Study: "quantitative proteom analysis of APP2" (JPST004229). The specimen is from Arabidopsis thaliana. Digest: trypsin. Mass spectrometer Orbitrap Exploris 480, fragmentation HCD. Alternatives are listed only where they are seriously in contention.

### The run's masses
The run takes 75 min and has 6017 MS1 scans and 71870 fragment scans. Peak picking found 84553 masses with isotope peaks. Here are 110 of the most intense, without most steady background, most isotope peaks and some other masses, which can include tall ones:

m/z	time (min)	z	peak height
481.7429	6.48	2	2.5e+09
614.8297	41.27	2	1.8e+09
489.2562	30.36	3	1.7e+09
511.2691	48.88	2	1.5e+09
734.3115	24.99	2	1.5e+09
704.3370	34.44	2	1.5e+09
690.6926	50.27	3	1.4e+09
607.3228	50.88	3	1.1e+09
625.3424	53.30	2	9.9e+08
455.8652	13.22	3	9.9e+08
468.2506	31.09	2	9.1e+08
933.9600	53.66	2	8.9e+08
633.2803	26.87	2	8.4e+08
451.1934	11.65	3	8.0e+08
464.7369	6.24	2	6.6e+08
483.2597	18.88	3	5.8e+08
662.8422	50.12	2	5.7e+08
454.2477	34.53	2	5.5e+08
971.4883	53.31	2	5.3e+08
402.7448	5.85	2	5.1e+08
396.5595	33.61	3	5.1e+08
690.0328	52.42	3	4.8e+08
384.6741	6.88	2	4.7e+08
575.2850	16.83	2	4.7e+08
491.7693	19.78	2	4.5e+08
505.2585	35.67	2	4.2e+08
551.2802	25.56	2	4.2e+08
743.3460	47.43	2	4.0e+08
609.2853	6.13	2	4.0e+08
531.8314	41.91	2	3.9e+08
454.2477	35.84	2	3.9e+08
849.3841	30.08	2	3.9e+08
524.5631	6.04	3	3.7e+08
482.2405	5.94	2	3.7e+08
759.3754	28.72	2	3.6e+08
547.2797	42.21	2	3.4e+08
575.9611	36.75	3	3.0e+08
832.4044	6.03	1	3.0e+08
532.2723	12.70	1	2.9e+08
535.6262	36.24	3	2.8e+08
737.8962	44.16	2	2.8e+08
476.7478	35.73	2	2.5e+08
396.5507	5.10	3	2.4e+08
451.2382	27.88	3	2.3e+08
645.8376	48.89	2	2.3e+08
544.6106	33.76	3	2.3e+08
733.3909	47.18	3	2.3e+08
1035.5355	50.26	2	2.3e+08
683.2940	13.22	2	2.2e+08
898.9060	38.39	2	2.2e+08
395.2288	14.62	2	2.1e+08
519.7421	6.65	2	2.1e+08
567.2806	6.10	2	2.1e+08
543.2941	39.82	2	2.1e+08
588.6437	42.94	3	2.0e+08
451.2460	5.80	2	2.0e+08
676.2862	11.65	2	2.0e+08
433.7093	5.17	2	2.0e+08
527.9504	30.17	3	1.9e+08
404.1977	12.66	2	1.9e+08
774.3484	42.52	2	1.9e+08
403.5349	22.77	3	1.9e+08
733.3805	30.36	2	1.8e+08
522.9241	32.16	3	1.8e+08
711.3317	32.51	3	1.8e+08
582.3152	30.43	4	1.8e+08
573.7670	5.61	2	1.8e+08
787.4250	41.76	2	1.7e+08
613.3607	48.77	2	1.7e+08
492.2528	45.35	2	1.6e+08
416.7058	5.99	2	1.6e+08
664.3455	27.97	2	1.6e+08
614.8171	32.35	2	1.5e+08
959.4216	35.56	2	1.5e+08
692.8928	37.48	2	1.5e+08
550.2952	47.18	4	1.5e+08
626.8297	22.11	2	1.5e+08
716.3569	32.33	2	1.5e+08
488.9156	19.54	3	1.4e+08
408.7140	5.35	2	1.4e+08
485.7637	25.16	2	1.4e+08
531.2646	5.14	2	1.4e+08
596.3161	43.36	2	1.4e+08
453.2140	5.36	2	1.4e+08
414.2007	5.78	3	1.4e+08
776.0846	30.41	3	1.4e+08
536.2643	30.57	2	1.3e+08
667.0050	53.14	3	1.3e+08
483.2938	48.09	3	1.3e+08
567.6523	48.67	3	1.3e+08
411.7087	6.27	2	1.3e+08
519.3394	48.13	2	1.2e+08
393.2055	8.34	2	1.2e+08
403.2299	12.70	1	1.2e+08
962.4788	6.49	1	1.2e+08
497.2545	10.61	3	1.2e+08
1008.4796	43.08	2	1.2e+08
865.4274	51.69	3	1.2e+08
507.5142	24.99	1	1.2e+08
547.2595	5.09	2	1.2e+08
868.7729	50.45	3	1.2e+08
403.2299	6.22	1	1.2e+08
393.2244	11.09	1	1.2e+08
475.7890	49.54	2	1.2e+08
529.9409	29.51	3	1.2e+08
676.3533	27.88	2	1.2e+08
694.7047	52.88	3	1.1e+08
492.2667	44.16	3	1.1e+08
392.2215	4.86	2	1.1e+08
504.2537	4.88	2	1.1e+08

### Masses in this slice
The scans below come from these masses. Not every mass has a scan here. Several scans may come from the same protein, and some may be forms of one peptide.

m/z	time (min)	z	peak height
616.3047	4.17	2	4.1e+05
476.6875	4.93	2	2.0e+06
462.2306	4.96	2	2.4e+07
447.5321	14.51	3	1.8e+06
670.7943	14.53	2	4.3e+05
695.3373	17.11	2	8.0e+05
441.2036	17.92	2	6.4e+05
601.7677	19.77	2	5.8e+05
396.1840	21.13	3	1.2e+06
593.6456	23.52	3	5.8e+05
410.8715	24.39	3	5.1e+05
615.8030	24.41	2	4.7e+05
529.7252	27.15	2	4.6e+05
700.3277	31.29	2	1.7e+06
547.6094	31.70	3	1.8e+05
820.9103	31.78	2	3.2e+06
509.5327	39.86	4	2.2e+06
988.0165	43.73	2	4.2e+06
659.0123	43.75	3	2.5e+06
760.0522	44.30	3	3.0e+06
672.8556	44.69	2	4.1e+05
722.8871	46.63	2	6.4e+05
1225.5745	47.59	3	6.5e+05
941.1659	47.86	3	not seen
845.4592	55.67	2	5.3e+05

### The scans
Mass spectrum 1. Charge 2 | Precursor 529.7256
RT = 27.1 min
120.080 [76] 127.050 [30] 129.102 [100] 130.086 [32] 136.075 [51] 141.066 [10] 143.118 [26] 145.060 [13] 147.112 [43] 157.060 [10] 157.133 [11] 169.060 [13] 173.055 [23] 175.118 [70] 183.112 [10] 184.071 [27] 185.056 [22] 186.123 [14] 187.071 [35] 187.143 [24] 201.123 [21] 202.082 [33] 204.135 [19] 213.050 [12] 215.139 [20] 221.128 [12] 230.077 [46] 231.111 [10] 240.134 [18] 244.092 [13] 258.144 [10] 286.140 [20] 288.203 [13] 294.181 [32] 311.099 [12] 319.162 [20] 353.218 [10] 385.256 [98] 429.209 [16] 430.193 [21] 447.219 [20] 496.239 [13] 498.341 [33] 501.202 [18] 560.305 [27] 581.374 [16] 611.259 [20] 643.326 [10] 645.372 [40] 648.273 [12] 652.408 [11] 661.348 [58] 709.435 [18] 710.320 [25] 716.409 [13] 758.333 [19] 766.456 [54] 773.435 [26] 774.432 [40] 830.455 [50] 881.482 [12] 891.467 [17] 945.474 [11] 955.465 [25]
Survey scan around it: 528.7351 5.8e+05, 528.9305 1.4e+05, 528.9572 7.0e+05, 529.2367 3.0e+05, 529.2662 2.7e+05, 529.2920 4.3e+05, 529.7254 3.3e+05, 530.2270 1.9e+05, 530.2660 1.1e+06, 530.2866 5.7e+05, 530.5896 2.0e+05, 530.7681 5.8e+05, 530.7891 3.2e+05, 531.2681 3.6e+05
Peak identities: 147.112 is y1, 294.181 is y2, 496.239 is y4, 758.333 is y6, 173.055 is b2, 129.102 is y1-H2O, 130.086 is y1-NH3, 145.060 is a2, 120.080 is Imm-F
Leading candidate: GDQFDSDFK
Match confidence: 0.99
From: Glutathione S-transferase Z1 (GSTZ1, Q9ZVQ3)

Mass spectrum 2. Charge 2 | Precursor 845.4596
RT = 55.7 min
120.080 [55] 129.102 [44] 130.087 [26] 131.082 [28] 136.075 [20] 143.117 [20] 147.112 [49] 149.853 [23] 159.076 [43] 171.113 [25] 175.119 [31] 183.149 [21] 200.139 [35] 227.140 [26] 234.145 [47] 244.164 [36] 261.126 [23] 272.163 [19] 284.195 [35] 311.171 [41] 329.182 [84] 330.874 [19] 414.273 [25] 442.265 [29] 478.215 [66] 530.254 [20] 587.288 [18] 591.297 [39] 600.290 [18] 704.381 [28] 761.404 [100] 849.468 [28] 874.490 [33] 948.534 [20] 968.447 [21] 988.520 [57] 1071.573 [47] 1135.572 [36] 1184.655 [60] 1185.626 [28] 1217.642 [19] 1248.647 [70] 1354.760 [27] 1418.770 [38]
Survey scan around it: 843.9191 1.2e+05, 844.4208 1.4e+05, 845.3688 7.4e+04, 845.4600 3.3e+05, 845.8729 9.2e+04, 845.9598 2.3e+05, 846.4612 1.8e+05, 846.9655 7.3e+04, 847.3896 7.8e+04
Peak identities: 147.112 is y1, 234.145 is y2, 478.215 is y4, 591.297 is y5, 704.381 is y6, 761.404 is y7, 874.490 is y8, 988.520 is y9, 1135.572 is y10, 1248.647 is y11, 1418.770 is y13, 159.076 is b2, 272.163 is b3, 329.182 is b4, 442.265 is b5, 129.102 is y1-H2O, 130.087 is y1-NH3, 1071.573 is y10-CH4SO, 1184.655 is y11-CH4SO, 1354.760 is y13-CH4SO, 311.171 is b4-H2O, 131.082 is a2, 244.164 is a3, 414.273 is a5, 143.117 is int IG-CO, 171.113 is int IG, 261.126 is int LM(ox), 284.195 is int IGI
Leading candidate: SAIGILM(ox)NLGLIDESK
Match confidence: 0.99
From: Methylenetetrahydrofolate reductase (NADH) 1 (MTHFR1, Q9SE60)

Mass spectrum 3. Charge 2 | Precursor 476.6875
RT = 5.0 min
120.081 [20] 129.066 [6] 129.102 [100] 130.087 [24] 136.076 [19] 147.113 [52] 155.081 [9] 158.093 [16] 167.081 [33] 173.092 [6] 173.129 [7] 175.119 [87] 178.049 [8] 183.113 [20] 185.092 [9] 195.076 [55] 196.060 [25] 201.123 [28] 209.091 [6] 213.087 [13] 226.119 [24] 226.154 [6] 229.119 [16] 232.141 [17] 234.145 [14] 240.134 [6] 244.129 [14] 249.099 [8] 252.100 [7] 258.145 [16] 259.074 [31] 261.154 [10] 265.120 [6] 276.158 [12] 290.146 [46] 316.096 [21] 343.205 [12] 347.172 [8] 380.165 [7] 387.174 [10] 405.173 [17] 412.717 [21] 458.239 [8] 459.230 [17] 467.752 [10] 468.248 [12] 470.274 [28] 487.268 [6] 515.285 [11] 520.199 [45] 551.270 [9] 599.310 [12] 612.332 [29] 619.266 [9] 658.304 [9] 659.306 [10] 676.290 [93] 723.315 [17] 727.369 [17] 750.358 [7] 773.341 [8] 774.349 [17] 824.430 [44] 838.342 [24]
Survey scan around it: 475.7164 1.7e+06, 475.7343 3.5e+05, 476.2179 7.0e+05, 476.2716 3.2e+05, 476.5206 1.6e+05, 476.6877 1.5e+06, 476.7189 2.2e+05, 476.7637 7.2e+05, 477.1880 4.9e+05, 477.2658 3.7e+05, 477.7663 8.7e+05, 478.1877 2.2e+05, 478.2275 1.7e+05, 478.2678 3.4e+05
Peak identities: 175.119 is y1, 290.146 is y2, 405.173 is y3, 520.199 is y4, 619.266 is y5, 676.290 is y6, 158.093 is y1-NH3, 213.087 is b2-CH4SO, 259.074 is b2-H2O, 316.096 is b3-H2O
Leading candidate: EM(ox)GVDDDR
Match confidence: 0.99
From: Arginase 2, chloroplastic/mitochondrial (ARGAH2, Q9ZPF5)

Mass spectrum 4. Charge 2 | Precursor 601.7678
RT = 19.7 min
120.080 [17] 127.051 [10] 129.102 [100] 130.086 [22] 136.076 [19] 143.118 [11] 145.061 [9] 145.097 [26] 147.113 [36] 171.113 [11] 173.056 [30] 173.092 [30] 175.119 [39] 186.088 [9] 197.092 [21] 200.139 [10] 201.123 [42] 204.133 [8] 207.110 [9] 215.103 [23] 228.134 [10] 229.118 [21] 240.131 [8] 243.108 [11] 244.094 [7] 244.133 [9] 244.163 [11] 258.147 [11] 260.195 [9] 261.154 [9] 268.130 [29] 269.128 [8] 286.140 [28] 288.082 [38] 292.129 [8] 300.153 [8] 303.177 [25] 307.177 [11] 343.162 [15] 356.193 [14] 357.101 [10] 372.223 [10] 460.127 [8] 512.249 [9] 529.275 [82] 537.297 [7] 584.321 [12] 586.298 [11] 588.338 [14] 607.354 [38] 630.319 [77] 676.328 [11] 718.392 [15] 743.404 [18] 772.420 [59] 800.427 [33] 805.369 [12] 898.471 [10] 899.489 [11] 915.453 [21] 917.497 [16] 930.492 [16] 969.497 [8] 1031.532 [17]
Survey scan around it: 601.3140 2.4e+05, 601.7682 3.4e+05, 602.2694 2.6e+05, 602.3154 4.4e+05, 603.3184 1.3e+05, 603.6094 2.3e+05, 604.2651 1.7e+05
Peak identities: 175.119 is y1, 303.177 is y2, 529.275 is y4, 630.319 is y5, 743.404 is y6, 800.427 is y7, 915.453 is y8, 173.056 is b2, 288.082 is b3, 460.127 is b5, 512.249 is y4-NH3, 145.061 is a2, 286.140 is int DGL
Leading candidate: N(deam)GDDGLTPEQR
Match confidence: 0.98
From: Small EDRK-rich factor-like N-terminal domain-containing protein (AN1_LOCUS17976, A0A654FNX9)

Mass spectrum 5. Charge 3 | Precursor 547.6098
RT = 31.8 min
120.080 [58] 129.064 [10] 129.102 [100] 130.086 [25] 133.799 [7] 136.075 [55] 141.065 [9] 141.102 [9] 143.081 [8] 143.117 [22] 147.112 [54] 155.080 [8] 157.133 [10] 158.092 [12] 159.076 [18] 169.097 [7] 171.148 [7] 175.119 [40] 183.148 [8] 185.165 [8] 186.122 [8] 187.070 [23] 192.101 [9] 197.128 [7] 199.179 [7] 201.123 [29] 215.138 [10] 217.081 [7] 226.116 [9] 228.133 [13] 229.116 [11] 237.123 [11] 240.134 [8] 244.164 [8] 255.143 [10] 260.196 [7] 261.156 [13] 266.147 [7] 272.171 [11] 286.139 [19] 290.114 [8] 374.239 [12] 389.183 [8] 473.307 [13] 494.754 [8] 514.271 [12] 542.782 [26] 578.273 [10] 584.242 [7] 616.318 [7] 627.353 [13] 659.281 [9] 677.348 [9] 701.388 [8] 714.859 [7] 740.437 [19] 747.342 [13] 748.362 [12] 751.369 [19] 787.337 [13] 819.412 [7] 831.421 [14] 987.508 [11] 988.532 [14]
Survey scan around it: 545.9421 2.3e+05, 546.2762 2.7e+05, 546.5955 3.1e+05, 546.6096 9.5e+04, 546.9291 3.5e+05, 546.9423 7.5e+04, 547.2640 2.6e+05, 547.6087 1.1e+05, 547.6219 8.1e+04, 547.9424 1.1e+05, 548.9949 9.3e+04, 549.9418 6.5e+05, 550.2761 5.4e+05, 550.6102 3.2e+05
Peak identities: 147.112 is y1, 578.273 is y5, 677.348 is y6, 819.412 is y8, 987.508 is y10, 542.782 is y11^2, 187.070 is b2, 286.139 is b3, 751.369 is b8, 129.102 is y1-H2O, 130.086 is y1-NH3, 159.076 is a2, 240.134 is int PAA, 266.147 is int PPA
Leading candidate: DAVVGDPPAAAVETNSK
Match confidence: 0.99
From: Cysteine-rich and transmembrane domain-containing protein PCC1 (PCC1, Q94C26) (or a close relative)

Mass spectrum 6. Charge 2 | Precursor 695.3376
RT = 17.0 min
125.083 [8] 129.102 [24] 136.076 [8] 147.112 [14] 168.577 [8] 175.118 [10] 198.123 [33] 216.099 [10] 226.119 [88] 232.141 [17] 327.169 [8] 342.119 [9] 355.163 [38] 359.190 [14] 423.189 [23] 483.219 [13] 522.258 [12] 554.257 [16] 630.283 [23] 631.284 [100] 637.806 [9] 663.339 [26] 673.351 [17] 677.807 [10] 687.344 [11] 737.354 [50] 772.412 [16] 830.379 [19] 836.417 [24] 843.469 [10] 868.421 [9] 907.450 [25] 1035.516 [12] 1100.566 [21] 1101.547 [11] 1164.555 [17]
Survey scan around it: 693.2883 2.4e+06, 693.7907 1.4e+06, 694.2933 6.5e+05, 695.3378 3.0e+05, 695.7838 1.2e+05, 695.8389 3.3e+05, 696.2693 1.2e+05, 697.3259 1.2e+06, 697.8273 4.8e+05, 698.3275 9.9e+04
Peak identities: 147.112 is y1, 423.189 is y3, 522.258 is y4, 737.354 is y6, 836.417 is y7, 907.450 is y8, 1035.516 is y9, 1164.555 is y10, 226.119 is b2, 355.163 is b3, 483.219 is b4, 554.257 is b5, 868.421 is b8, 129.102 is y1-H2O, 359.190 is y3-CH4SO, 673.351 is y6-CH4SO, 637.806 is y11-H2O^2, 198.123 is a2, 327.169 is a3, 663.339 is precursor-CH4SO^2, 216.099 is int SQ
Leading candidate: PQEQAVSQVM(ox)EK
Match confidence: 0.99
From: 4-coumarate--CoA ligase 1 (4CL1, Q42524)

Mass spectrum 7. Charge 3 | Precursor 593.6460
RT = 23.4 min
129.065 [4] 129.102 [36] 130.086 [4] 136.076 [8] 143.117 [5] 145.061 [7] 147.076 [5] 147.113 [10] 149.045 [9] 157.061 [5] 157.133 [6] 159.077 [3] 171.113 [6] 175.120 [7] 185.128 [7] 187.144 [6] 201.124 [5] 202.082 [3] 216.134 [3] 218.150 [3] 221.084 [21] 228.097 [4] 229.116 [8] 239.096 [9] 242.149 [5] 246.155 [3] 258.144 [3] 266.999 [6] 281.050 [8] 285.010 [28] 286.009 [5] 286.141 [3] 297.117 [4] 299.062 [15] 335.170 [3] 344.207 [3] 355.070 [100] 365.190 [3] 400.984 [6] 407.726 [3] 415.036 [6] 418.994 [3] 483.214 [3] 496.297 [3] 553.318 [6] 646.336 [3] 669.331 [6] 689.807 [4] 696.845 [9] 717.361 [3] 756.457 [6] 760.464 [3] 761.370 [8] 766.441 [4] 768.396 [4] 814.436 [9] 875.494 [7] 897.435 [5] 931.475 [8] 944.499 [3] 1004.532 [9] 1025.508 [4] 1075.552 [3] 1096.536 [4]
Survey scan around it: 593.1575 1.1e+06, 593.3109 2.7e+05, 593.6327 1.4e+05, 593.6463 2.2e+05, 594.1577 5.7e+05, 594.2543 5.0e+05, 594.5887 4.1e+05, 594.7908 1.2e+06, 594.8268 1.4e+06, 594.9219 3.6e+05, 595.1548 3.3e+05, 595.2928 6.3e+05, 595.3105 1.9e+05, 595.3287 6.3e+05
Peak identities: no assignments
Leading candidate: no reliable match

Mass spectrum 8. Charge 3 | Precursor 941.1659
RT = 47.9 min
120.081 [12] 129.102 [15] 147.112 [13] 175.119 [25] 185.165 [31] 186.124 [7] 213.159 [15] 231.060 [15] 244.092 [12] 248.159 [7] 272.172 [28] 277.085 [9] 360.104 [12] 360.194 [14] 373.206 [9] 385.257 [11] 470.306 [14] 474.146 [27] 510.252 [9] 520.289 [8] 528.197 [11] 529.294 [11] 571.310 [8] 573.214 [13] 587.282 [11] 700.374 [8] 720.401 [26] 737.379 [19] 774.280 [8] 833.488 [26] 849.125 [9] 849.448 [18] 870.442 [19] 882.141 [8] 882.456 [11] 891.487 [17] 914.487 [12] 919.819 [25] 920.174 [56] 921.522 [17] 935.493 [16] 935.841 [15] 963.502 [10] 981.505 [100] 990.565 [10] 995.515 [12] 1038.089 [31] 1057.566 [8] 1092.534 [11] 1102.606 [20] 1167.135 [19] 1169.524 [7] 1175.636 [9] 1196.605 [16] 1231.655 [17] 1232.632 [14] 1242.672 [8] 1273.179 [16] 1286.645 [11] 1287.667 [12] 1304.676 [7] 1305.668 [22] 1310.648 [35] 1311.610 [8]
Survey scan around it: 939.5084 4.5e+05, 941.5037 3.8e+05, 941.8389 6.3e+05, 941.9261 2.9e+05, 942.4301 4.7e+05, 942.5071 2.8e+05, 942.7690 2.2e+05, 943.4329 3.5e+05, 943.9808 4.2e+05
Peak identities: 175.119 is y1, 470.306 is y4, 720.401 is y6, 833.488 is y7, 1057.566 is y9, 529.294 is y9^2, 1286.645 is y12, 700.374 is y13^2, 1038.089 is y19^2, 1102.606 is y20^2, 1167.135 is y21^2, 1231.655 is y22^2, 213.159 is b2, 360.194 is b3, 520.289 is y9-H2O^2, 1305.668 is b11-H2O, 185.165 is a2, 935.493 is precursor-NH3^3
Leading candidate: LVM(ox)EEEPLRPLVIGGDHSISYPVVR
Match confidence: 0.85
Next best: LVM(ox)EEEPLRPLVLGGDHSISYPVVR 0.10
Mass alone cannot separate the I and L versions.
From: Arginase 2, chloroplastic/mitochondrial (ARGAH2, Q9ZPF5) (or a close relative)

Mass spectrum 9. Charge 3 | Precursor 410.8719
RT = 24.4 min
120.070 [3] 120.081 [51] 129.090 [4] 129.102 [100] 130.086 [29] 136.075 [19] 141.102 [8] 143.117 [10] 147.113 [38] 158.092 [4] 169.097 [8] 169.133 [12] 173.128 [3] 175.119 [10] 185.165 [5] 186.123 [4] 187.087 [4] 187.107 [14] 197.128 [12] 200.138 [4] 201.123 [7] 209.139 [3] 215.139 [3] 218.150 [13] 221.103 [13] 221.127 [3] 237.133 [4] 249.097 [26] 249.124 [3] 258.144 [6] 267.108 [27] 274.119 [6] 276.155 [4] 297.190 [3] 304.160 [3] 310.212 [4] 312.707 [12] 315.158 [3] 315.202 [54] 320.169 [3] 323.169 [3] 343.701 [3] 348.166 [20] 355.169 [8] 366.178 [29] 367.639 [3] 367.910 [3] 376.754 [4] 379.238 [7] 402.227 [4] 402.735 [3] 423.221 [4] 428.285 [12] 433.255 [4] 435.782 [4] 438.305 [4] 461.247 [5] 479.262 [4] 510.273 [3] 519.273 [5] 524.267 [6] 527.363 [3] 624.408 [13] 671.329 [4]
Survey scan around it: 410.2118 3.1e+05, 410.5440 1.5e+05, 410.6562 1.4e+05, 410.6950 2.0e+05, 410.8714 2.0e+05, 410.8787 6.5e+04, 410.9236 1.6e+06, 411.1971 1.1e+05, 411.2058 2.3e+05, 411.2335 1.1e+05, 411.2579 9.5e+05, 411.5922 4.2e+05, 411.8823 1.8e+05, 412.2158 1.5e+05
Peak identities: 147.113 is y1, 276.155 is y2, 423.221 is y3, 524.267 is y4, 671.329 is y5, 129.102 is y1-H2O, 130.086 is y1-NH3, 258.144 is y2-H2O, 221.103 is b4-H2O^2, 120.081 is Imm-F
Leading candidate: KDQSTFTFEK
Match confidence: 0.98
From: Protein COBRA (COB, Q94KT8)
Likely also present: EHVIKPVIPAK (3+), giving 218.150 is y2, 267.108 is b2, 315.202 is y3, 366.178 is b3, 428.285 is y4, 479.262 is b4, 624.408 is y6

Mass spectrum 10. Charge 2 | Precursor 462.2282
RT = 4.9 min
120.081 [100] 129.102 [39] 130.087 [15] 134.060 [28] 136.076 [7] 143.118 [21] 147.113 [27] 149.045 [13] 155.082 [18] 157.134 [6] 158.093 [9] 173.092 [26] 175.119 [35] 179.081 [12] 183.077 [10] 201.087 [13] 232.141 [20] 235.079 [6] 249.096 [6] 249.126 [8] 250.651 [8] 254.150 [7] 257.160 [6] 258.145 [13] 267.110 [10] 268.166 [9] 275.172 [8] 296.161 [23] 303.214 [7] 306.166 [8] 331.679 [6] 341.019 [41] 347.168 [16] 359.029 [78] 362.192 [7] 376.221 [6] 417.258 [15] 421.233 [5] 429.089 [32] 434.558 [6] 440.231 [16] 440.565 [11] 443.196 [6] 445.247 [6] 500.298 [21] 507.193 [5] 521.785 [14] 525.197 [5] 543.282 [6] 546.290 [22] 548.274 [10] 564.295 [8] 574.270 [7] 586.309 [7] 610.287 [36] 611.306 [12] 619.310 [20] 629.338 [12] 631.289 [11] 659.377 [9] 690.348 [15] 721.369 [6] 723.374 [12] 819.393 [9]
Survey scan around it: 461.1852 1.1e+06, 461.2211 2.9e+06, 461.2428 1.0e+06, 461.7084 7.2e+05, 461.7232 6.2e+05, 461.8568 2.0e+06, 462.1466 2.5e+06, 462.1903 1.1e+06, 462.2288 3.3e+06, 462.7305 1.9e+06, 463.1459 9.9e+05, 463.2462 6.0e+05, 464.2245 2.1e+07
Peak identities: 147.113 is y1, 275.172 is y2, 376.221 is y3, 610.287 is y5, 723.374 is y6, 362.192 is y6^2, 201.087 is b2, 129.102 is y1-H2O, 130.087 is y1-NH3, 257.160 is y2-H2O, 258.145 is y2-NH3, 546.290 is y5-CH4SO, 659.377 is y6-CH4SO, 183.077 is b2-H2O, 296.161 is b3-H2O, 443.196 is b4-H2O, 173.092 is a2
Leading candidate: EAIM(ox)STQK
Match confidence: 0.99
From: Thylakoid lumenal 17.9 kDa protein, chloroplastic (At4g24930, Q9SW33)

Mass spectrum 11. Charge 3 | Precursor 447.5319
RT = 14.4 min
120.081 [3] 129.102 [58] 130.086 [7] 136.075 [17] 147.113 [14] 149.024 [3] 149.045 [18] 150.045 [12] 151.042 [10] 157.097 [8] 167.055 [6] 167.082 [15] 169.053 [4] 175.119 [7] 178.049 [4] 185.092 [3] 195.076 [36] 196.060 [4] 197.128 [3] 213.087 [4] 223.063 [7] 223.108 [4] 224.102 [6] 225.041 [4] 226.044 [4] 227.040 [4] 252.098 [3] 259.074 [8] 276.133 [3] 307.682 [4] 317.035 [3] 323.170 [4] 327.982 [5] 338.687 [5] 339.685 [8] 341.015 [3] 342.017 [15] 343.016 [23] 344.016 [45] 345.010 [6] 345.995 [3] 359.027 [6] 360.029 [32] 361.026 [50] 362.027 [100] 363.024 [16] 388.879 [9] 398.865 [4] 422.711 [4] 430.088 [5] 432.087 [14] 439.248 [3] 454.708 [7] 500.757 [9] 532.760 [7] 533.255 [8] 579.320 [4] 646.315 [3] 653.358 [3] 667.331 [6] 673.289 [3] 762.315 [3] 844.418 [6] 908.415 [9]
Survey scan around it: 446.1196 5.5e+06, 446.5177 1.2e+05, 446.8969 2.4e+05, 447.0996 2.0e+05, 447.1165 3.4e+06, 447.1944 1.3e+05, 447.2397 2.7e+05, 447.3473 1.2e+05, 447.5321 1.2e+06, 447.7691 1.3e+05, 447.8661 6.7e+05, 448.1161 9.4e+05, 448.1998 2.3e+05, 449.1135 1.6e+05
Peak identities: 147.113 is y1, 339.685 is y5^2, 908.415 is y7, 454.708 is y7^2, 532.760 is y9^2, 129.102 is y1-H2O, 130.086 is y1-NH3, 307.682 is y5-CH4SO^2, 844.418 is y7-CH4SO, 422.711 is y7-CH4SO^2, 500.757 is y9-CH4SO^2, 213.087 is b2-CH4SO, 259.074 is b2-H2O
Leading candidate: EM(ox)GVDDDRLM(ox)K
Match confidence: 0.90
From: Arginase 2, chloroplastic/mitochondrial (ARGAH2, Q9ZPF5)

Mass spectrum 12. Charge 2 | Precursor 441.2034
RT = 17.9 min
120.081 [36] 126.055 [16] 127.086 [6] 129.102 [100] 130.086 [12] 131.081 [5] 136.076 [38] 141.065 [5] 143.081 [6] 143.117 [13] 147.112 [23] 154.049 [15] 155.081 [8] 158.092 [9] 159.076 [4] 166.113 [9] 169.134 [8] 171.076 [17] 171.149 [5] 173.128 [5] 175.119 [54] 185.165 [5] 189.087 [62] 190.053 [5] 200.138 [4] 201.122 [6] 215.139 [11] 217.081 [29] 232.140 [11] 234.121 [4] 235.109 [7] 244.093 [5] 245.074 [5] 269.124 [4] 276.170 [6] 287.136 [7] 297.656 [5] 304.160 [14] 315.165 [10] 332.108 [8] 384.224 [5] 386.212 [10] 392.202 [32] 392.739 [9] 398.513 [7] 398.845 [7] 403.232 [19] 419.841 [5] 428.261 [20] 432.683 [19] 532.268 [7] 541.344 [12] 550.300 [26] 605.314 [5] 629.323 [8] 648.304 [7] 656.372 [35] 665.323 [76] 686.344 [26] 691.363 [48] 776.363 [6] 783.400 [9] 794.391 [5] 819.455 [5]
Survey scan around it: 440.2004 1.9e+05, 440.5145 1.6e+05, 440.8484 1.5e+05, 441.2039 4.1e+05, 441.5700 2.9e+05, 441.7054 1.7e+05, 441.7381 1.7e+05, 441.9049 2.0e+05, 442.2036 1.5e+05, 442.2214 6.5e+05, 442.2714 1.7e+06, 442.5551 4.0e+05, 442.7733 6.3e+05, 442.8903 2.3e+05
Peak identities: 175.119 is y1, 304.160 is y2, 403.232 is y3, 550.300 is y4, 665.323 is y5, 217.081 is b2, 332.108 is b3, 158.092 is y1-NH3, 287.136 is y2-NH3, 189.087 is a2, 120.081 is Imm-F
Leading candidate: SEDFVER
Match confidence: 0.99
From: Uncharacterized protein F17J6.9 (F17J6.9, Q9C6Q0)

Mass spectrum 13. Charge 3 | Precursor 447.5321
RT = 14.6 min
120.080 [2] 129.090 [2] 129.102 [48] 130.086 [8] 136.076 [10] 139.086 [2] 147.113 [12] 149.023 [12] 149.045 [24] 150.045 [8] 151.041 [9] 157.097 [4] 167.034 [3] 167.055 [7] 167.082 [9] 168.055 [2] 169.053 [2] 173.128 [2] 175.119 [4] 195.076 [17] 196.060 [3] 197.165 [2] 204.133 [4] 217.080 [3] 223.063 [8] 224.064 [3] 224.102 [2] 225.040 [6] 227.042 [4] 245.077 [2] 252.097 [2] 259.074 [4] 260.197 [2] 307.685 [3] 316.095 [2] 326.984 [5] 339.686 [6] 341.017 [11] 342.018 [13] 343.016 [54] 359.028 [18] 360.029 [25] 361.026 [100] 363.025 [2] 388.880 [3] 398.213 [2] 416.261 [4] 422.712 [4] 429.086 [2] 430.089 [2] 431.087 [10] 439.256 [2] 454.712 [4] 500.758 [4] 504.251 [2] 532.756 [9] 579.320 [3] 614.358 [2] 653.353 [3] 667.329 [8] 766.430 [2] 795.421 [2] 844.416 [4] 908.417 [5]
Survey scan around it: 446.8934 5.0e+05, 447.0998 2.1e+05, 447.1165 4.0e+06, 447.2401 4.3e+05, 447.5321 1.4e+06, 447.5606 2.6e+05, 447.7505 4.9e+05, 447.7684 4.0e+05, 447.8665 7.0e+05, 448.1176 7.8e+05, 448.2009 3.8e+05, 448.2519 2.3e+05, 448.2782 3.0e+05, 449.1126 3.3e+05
The same precursor as scan 11 and at about the same time. Shared peaks include scan 11's y1, y5^2, y7, y7^2 and y9^2.
Peak identities: 147.113 is y1, 339.686 is y5^2, 908.417 is y7, 454.712 is y7^2, 504.251 is y8^2, 532.756 is y9^2, 129.102 is y1-H2O, 130.086 is y1-NH3, 307.685 is y5-CH4SO^2, 844.416 is y7-CH4SO, 422.712 is y7-CH4SO^2, 500.758 is y9-CH4SO^2, 259.074 is b2-H2O, 316.095 is b3-H2O
Leading candidate: EM(ox)GVDDDRLM(ox)K
Match confidence: 0.90
From: Arginase 2, chloroplastic/mitochondrial (ARGAH2, Q9ZPF5)

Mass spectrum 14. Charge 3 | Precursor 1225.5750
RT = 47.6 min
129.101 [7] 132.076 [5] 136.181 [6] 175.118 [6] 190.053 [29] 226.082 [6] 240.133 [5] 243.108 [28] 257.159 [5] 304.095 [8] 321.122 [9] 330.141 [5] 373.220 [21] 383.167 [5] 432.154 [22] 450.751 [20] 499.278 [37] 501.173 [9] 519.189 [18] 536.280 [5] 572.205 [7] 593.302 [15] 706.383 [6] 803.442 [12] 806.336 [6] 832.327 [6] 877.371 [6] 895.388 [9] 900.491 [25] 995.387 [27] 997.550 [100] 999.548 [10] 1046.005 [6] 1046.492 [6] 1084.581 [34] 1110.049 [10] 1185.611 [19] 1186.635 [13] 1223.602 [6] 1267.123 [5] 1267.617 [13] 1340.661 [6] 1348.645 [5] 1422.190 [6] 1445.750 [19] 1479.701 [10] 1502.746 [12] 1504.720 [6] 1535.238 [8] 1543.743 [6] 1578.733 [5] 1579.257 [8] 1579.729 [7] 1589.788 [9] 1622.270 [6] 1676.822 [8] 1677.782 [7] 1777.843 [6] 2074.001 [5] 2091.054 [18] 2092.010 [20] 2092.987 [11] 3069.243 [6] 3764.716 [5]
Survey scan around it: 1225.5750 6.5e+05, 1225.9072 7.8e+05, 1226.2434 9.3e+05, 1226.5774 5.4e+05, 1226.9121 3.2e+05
Peak identities: 175.118 is y1, 373.220 is y3, 536.280 is y4, 593.302 is y5, 706.383 is y6, 803.442 is y7, 900.491 is y8, 450.751 is y8^2, 997.550 is y9, 499.278 is y9^2, 1084.581 is y10, 1185.611 is y11, 1445.750 is y13, 1502.746 is y14, 1589.788 is y15, 1676.822 is y16, 1777.843 is y17, 1046.005 is y20^2, 1110.049 is y21^2, 1223.602 is y23^2, 1267.123 is y24^2, 1340.661 is y25^2, 1422.190 is y26^2, 1622.270 is y30^2, 190.053 is b1, 304.095 is b2, 432.154 is b3, 519.189 is b4, 832.327 is b7, 995.387 is b8, 2074.001 is y20-NH3, 1677.782 is y31-NH3^2, 501.173 is b4-H2O, 572.205 is b5-H2O, 243.108 is int NQ, 257.159 is int QK, 330.141 is int NQS, 1267.617 is y24^2 isotope
Leading candidate: (ac)-M(ox)NQSAQNYFSVQKPSETSSGPYTSPPPIGYPTR
Match confidence: 0.99
From: Cysteine-rich and transmembrane domain-containing protein PCC1 (PCC1, Q94C26) (or a close relative)

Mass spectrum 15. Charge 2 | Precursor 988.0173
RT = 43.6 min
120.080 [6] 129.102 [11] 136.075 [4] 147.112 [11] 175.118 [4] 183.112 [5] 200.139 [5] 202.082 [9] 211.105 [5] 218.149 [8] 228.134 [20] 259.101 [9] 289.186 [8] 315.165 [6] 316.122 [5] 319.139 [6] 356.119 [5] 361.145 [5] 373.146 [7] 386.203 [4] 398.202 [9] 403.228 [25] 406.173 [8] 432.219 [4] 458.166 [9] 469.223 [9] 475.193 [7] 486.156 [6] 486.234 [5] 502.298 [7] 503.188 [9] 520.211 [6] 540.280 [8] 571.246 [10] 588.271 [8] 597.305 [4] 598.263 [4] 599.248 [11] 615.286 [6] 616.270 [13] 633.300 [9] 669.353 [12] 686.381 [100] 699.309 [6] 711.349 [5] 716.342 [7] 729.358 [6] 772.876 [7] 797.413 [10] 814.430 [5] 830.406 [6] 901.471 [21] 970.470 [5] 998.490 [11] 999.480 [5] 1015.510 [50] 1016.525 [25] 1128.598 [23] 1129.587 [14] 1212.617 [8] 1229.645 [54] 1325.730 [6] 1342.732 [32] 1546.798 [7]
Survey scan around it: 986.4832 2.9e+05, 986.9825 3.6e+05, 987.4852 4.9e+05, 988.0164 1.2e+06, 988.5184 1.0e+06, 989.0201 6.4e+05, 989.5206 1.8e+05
Peak identities: 147.112 is y1, 218.149 is y2, 289.186 is y3, 403.228 is y4, 502.298 is y5, 686.381 is y7, 814.430 is y8, 901.471 is y9, 1015.510 is y10, 1128.598 is y11, 1229.645 is y12, 1342.732 is y13, 1546.798 is y15, 228.134 is b2, 315.165 is b3, 486.234 is b5, 633.300 is b6, 129.102 is y1-H2O, 386.203 is y4-NH3, 669.353 is y7-NH3, 797.413 is y8-NH3, 998.490 is y10-NH3, 1212.617 is y12-NH3, 211.105 is b2-NH3, 615.286 is b6-H2O, 616.270 is b6-NH3, 729.358 is b7-NH3, 830.406 is b8-NH3, 200.139 is a2, 202.082 is int NS, 259.101 is int SNG, 316.122 is int NSN, 319.139 is int NGF, 373.146 is int NSNG, 398.202 is int PSVN, 406.173 is int SNGF, 540.280 is int PSVNAA, 120.080 is Imm-F
Leading candidate: INSNGFLTINSQPSVNAAK
Match confidence: 0.99
From: Methylenetetrahydrofolate reductase (NADH) 1 (MTHFR1, Q9SE60)

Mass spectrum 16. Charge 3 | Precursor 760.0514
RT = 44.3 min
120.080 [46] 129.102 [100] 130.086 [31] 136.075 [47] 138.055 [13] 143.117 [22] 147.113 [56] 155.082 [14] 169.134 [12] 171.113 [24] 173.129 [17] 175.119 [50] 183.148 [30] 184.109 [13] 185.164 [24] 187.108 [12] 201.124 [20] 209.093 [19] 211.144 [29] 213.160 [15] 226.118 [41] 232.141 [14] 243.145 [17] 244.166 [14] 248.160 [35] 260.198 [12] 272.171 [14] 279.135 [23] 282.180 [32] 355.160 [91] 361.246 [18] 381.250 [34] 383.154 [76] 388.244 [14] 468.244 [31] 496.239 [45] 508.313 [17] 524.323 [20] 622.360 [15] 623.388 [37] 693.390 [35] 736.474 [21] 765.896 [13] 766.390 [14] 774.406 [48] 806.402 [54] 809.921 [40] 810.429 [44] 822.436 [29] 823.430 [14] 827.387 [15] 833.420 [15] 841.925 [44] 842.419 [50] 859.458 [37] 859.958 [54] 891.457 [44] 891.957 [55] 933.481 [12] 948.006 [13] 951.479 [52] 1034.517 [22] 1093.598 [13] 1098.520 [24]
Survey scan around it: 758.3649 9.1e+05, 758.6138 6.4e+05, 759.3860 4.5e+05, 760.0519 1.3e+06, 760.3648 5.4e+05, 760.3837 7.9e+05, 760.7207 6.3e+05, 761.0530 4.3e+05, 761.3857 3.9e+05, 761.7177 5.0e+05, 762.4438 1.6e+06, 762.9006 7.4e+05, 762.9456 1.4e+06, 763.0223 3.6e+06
Peak identities: 147.113 is y1, 248.160 is y2, 361.246 is y3, 508.313 is y4, 622.360 is y5, 693.390 is y6, 822.436 is y7, 951.479 is y8, 1098.520 is y9, 243.145 is b2, 524.323 is b5, 623.388 is b6, 736.474 is b7, 129.102 is y1-H2O, 130.086 is y1-NH3, 933.481 is y8-H2O, 1034.517 is y9-CH4SO, 226.118 is b2-NH3, 388.244 is b8-H2O^2, 282.180 is int PLA, 381.250 is int PLAV, 120.080 is Imm-F
Leading candidate: NKPLAVIGGGDSAM(ox)EEANFLTK
Match confidence: 0.99
From: Thioredoxin reductase 1, mitochondrial (NTR1, Q39243)

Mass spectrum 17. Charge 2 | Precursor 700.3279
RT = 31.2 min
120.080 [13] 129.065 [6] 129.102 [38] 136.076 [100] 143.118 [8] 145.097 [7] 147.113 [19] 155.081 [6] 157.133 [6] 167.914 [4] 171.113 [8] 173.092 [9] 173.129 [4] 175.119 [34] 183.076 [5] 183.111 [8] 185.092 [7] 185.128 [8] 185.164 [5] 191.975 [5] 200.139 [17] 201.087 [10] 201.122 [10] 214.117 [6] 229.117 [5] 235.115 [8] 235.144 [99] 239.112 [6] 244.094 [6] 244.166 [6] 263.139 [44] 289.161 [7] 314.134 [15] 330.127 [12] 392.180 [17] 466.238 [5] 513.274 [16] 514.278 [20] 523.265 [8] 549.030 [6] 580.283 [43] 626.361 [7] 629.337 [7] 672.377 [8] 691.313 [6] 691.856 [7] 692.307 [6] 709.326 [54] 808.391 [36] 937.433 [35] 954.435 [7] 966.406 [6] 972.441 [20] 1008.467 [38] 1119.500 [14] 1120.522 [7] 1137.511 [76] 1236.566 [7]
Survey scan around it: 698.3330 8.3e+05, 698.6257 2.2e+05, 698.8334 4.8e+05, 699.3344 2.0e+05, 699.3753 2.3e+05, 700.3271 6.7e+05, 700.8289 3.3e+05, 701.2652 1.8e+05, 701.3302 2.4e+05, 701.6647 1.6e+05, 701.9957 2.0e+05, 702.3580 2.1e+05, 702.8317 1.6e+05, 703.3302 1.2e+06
Peak identities: 175.119 is y1, 466.238 is y4, 523.265 is y5, 580.283 is y6, 709.326 is y7, 808.391 is y8, 937.433 is y9, 1008.467 is y10, 1137.511 is y11, 1236.566 is y12, 263.139 is b2, 392.180 is b3, 692.307 is y7-NH3, 1119.500 is y11-H2O, 235.144 is a2, 691.313 is precursor-H2O^2, 173.092 is int EA-CO, 183.076 is int EA-H2O, 201.087 is int EA, 201.122 is int VE-CO, 229.117 is int VE, 330.127 is int EAE, 120.080 is Imm-F, 136.076 is Imm-Y
Leading candidate: YVEAEVEGGGFSR
Match confidence: 0.99
From: Thylakoid lumenal 17.9 kDa protein, chloroplastic (At4g24930, Q9SW33)

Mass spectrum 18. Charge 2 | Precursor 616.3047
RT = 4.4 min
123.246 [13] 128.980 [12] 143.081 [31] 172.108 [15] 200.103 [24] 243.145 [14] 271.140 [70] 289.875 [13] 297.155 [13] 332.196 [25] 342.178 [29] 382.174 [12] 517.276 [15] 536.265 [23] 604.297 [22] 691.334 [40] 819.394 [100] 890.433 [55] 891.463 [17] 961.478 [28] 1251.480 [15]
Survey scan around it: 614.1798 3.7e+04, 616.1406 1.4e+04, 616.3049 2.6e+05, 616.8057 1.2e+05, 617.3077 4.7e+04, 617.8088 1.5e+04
Peak identities: 332.196 is y4, 517.276 is y7, 604.297 is y8, 691.334 is y9, 819.394 is y11, 890.433 is y12, 961.478 is y13, 143.081 is b2, 271.140 is b3, 342.178 is b4, 536.265 is y14-H2O^2, 243.145 is a3, 172.108 is int AQ-CO, 200.103 is int AQ
Leading candidate: AAQAAGASSGGAAGGK
Match confidence: 0.99
From: Small EDRK-rich factor-like N-terminal domain-containing protein (AN1_LOCUS17976, A0A654FNX9)

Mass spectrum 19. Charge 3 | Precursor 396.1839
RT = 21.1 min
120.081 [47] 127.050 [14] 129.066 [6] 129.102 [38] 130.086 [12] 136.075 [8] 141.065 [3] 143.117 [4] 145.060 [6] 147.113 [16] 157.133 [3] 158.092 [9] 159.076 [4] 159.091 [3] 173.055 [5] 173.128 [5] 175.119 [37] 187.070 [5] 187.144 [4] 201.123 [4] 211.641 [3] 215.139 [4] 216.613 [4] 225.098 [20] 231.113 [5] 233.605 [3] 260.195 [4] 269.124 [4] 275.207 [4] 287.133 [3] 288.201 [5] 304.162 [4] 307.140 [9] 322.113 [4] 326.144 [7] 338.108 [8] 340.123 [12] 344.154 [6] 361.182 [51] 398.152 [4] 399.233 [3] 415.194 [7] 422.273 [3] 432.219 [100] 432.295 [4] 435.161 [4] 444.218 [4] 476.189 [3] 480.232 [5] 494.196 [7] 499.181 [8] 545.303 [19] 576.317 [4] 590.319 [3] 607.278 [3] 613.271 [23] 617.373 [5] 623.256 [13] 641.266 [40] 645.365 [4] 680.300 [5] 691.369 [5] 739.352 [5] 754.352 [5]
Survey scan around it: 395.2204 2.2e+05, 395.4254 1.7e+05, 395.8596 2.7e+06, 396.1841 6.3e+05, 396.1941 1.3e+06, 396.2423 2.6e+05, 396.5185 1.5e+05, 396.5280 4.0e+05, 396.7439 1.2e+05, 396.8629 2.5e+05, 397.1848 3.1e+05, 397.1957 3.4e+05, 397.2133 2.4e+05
Against scan 1, the neutral mass is about 128.09 Da heavier. Recurring here: scan 1's b2 and y1. Shifted by that mass: scan 1's y2 to 422.273 (y3 here).
Peak identities: 147.113 is y1, 275.207 is y2, 422.273 is y3, 211.641 is y3^2, 739.352 is y6, 173.055 is b2, 129.102 is y1-H2O, 130.086 is y1-NH3, 361.182 is y6-H2O^2, 145.060 is a2, 120.081 is Imm-F
Leading candidate: GDQFDSDFKK
Match confidence: 0.98
From: Glutathione S-transferase Z1 (GSTZ1, Q9ZVQ3)

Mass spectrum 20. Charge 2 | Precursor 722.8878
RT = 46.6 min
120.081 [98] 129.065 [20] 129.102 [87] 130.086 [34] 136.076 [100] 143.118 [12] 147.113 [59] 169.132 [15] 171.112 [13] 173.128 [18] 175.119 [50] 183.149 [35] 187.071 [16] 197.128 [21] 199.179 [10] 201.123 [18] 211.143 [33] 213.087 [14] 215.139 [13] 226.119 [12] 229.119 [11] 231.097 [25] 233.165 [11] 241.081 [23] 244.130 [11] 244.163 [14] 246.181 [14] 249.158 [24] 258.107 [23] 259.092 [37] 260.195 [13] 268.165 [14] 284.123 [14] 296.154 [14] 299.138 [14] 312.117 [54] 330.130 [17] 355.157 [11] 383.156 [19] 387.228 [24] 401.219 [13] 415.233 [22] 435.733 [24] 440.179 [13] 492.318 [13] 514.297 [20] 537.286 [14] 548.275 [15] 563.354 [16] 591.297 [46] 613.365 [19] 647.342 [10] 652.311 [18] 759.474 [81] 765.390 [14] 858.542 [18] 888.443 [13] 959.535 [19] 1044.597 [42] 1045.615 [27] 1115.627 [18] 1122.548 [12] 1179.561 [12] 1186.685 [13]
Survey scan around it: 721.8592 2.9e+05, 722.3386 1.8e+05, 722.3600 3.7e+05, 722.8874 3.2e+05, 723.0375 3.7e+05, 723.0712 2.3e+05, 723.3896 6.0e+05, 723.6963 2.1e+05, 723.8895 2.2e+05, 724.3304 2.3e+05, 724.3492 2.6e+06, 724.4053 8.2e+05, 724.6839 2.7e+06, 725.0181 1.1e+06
Peak identities: 147.113 is y1, 246.181 is y2, 492.318 is y4, 563.354 is y5, 759.474 is y7, 858.542 is y8, 1044.597 is y10, 1186.685 is y12, 259.092 is b2, 330.130 is b3, 129.102 is y1-H2O, 130.086 is y1-NH3, 514.297 is y10-NH3^2, 241.081 is b2-H2O, 312.117 is b3-H2O, 383.156 is b4-H2O, 440.179 is b5-H2O, 231.097 is a2, 258.107 is int AGE, 268.165 is int PVA, 415.233 is int PVAF, 613.365 is int PVAFVV, 120.081 is Imm-F
Leading candidate: EEAAGEVPVAFVVK
Match confidence: 0.99
From: 4-coumarate--CoA ligase 1 (4CL1, Q42524)

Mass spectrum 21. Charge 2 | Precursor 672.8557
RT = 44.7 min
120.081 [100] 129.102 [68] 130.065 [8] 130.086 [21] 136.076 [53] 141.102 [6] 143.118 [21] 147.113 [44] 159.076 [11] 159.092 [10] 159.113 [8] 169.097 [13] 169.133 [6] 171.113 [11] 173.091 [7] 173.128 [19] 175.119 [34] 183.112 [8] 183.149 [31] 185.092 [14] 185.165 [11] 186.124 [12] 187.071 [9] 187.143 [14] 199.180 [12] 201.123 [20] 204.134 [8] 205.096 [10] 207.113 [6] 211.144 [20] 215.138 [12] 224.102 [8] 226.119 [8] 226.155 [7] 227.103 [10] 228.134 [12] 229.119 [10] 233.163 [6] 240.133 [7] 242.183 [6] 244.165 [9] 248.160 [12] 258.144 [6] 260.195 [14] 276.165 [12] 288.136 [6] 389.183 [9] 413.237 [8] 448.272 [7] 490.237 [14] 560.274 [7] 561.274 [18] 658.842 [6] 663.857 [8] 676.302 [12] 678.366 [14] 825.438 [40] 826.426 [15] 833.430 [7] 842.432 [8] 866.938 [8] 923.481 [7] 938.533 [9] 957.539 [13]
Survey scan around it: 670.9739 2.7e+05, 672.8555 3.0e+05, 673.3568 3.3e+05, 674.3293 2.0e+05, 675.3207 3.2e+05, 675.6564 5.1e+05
Peak identities: 147.113 is y1, 248.160 is y2, 448.272 is y4, 678.366 is y6, 825.438 is y7, 938.533 is y8, 205.096 is b2, 129.102 is y1-H2O, 130.086 is y1-NH3, 288.136 is b3-H2O, 389.183 is b4-H2O, 663.857 is precursor-H2O^2, 120.081 is Imm-F
Leading candidate: FGTTIFTETVTK
Match confidence: 0.99
From: Thioredoxin reductase 1, mitochondrial (NTR1, Q39243)

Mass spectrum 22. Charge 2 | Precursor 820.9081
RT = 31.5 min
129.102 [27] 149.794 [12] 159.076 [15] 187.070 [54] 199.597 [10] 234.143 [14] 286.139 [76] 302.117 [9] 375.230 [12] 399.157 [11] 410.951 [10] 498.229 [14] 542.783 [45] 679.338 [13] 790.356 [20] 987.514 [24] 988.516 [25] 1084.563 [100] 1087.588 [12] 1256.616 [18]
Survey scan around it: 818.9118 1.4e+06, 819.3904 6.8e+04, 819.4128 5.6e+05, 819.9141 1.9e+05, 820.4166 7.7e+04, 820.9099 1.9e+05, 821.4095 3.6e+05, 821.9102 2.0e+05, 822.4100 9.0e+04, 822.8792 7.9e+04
The same neutral mass as scan 5, in a different charge state and at about the same time. Recurring here: that scan's b2, b3, y10 and y11^2.
Peak identities: 234.143 is y2, 987.514 is y10, 1084.563 is y11, 542.783 is y11^2, 1256.616 is y13, 187.070 is b2, 286.139 is b3, 129.102 is y1-H2O, 159.076 is a2, 988.516 is y10 isotope
Leading candidate: DAVVGDPPAAAVETNSK
Match confidence: 0.90
From: Cysteine-rich and transmembrane domain-containing protein PCC1 (PCC1, Q94C26) (or a close relative)

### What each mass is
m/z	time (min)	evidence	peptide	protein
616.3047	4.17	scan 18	AAQAAGASSGGAAGGK	Small EDRK-rich factor-like N-terminal domain-containing protein (A0A654FNX9)
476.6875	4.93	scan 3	EM(ox)GVDDDR	ARGAH2
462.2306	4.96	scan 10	EAIM(ox)STQK	At4g24930
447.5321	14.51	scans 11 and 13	EM(ox)GVDDDRLM(ox)K	ARGAH2
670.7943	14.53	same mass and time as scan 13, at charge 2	EM(ox)GVDDDRLM(ox)K	ARGAH2
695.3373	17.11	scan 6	PQEQAVSQVM(ox)EK	4CL1
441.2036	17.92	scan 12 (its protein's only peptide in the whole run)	SEDFVER	F17J6.9 (rests on one peptide)
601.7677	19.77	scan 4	N(deam)GDDGLTPEQR	Small EDRK-rich factor-like N-terminal domain-containing protein (A0A654FNX9)
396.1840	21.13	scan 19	GDQFDSDFKK	GSTZ1
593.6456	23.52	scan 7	unknown	-
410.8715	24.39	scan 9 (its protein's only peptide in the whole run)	KDQSTFTFEK	COB (rests on one peptide)
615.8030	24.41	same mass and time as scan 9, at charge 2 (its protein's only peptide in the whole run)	KDQSTFTFEK	COB (rests on one peptide)
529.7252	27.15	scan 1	GDQFDSDFK	GSTZ1
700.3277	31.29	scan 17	YVEAEVEGGGFSR	At4g24930
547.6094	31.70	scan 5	DAVVGDPPAAAVETNSK	PCC1 (or a close relative)
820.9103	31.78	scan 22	DAVVGDPPAAAVETNSK	PCC1 (or a close relative)
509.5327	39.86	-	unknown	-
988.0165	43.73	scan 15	INSNGFLTINSQPSVNAAK	MTHFR1
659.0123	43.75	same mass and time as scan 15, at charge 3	INSNGFLTINSQPSVNAAK	MTHFR1
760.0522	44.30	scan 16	NKPLAVIGGGDSAM(ox)EEANFLTK	NTR1
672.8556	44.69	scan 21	FGTTIFTETVTK	NTR1
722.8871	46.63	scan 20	EEAAGEVPVAFVVK	4CL1
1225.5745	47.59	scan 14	(ac)-M(ox)NQSAQNYFSVQKPSETSSGPYTSPPPIGYPTR	PCC1 (or a close relative)
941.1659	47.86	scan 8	LVM(ox)EEEPLRPLVIGGDHSISYPVVR	ARGAH2 (or a close relative)
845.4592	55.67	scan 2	SAIGILM(ox)NLGLIDESK	MTHFR1

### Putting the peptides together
- Scans 1 and 19: 2 peptides of Glutathione S-transferase Z1 (GSTZ1, Q9ZVQ3). These scans cover residues 44-53 of its 221 residues.
- Scans 2 and 15: 2 peptides of Methylenetetrahydrofolate reductase (NADH) 1 (MTHFR1, Q9SE60). These scans cover residues 292-307 and 431-449 of its 592 residues.
- Scans 3, 8, 11 and 13: 3 peptides of Arginase 2, chloroplastic/mitochondrial (ARGAH2, Q9ZPF5). These scans cover residues 129-139 and 147-171 of its 344 residues. 1 of the peptides could also come from a close relative.
- Scans 4 and 18: 2 peptides of Small EDRK-rich factor-like N-terminal domain-containing protein (AN1_LOCUS17976, A0A654FNX9). These scans cover residues 32-42 and 58-73 of its 79 residues.
- Scans 5, 14 and 22: 2 peptides of Cysteine-rich and transmembrane domain-containing protein PCC1 (PCC1, Q94C26). These scans cover residues 1-50 of its 81 residues. Each could also come from a close relative.
- Scans 6 and 20: 2 peptides of 4-coumarate--CoA ligase 1 (4CL1, Q42524). These scans cover residues 3-14 and 493-506 of its 561 residues.
- Scans 10 and 17: 2 peptides of Thylakoid lumenal 17.9 kDa protein, chloroplastic (At4g24930, Q9SW33). These scans cover residues 132-139 and 154-166 of its 225 residues.
- Scans 16 and 21: 2 peptides of Thioredoxin reductase 1, mitochondrial (NTR1, Q39243). These scans cover residues 125-136 and 201-222 of its 375 residues.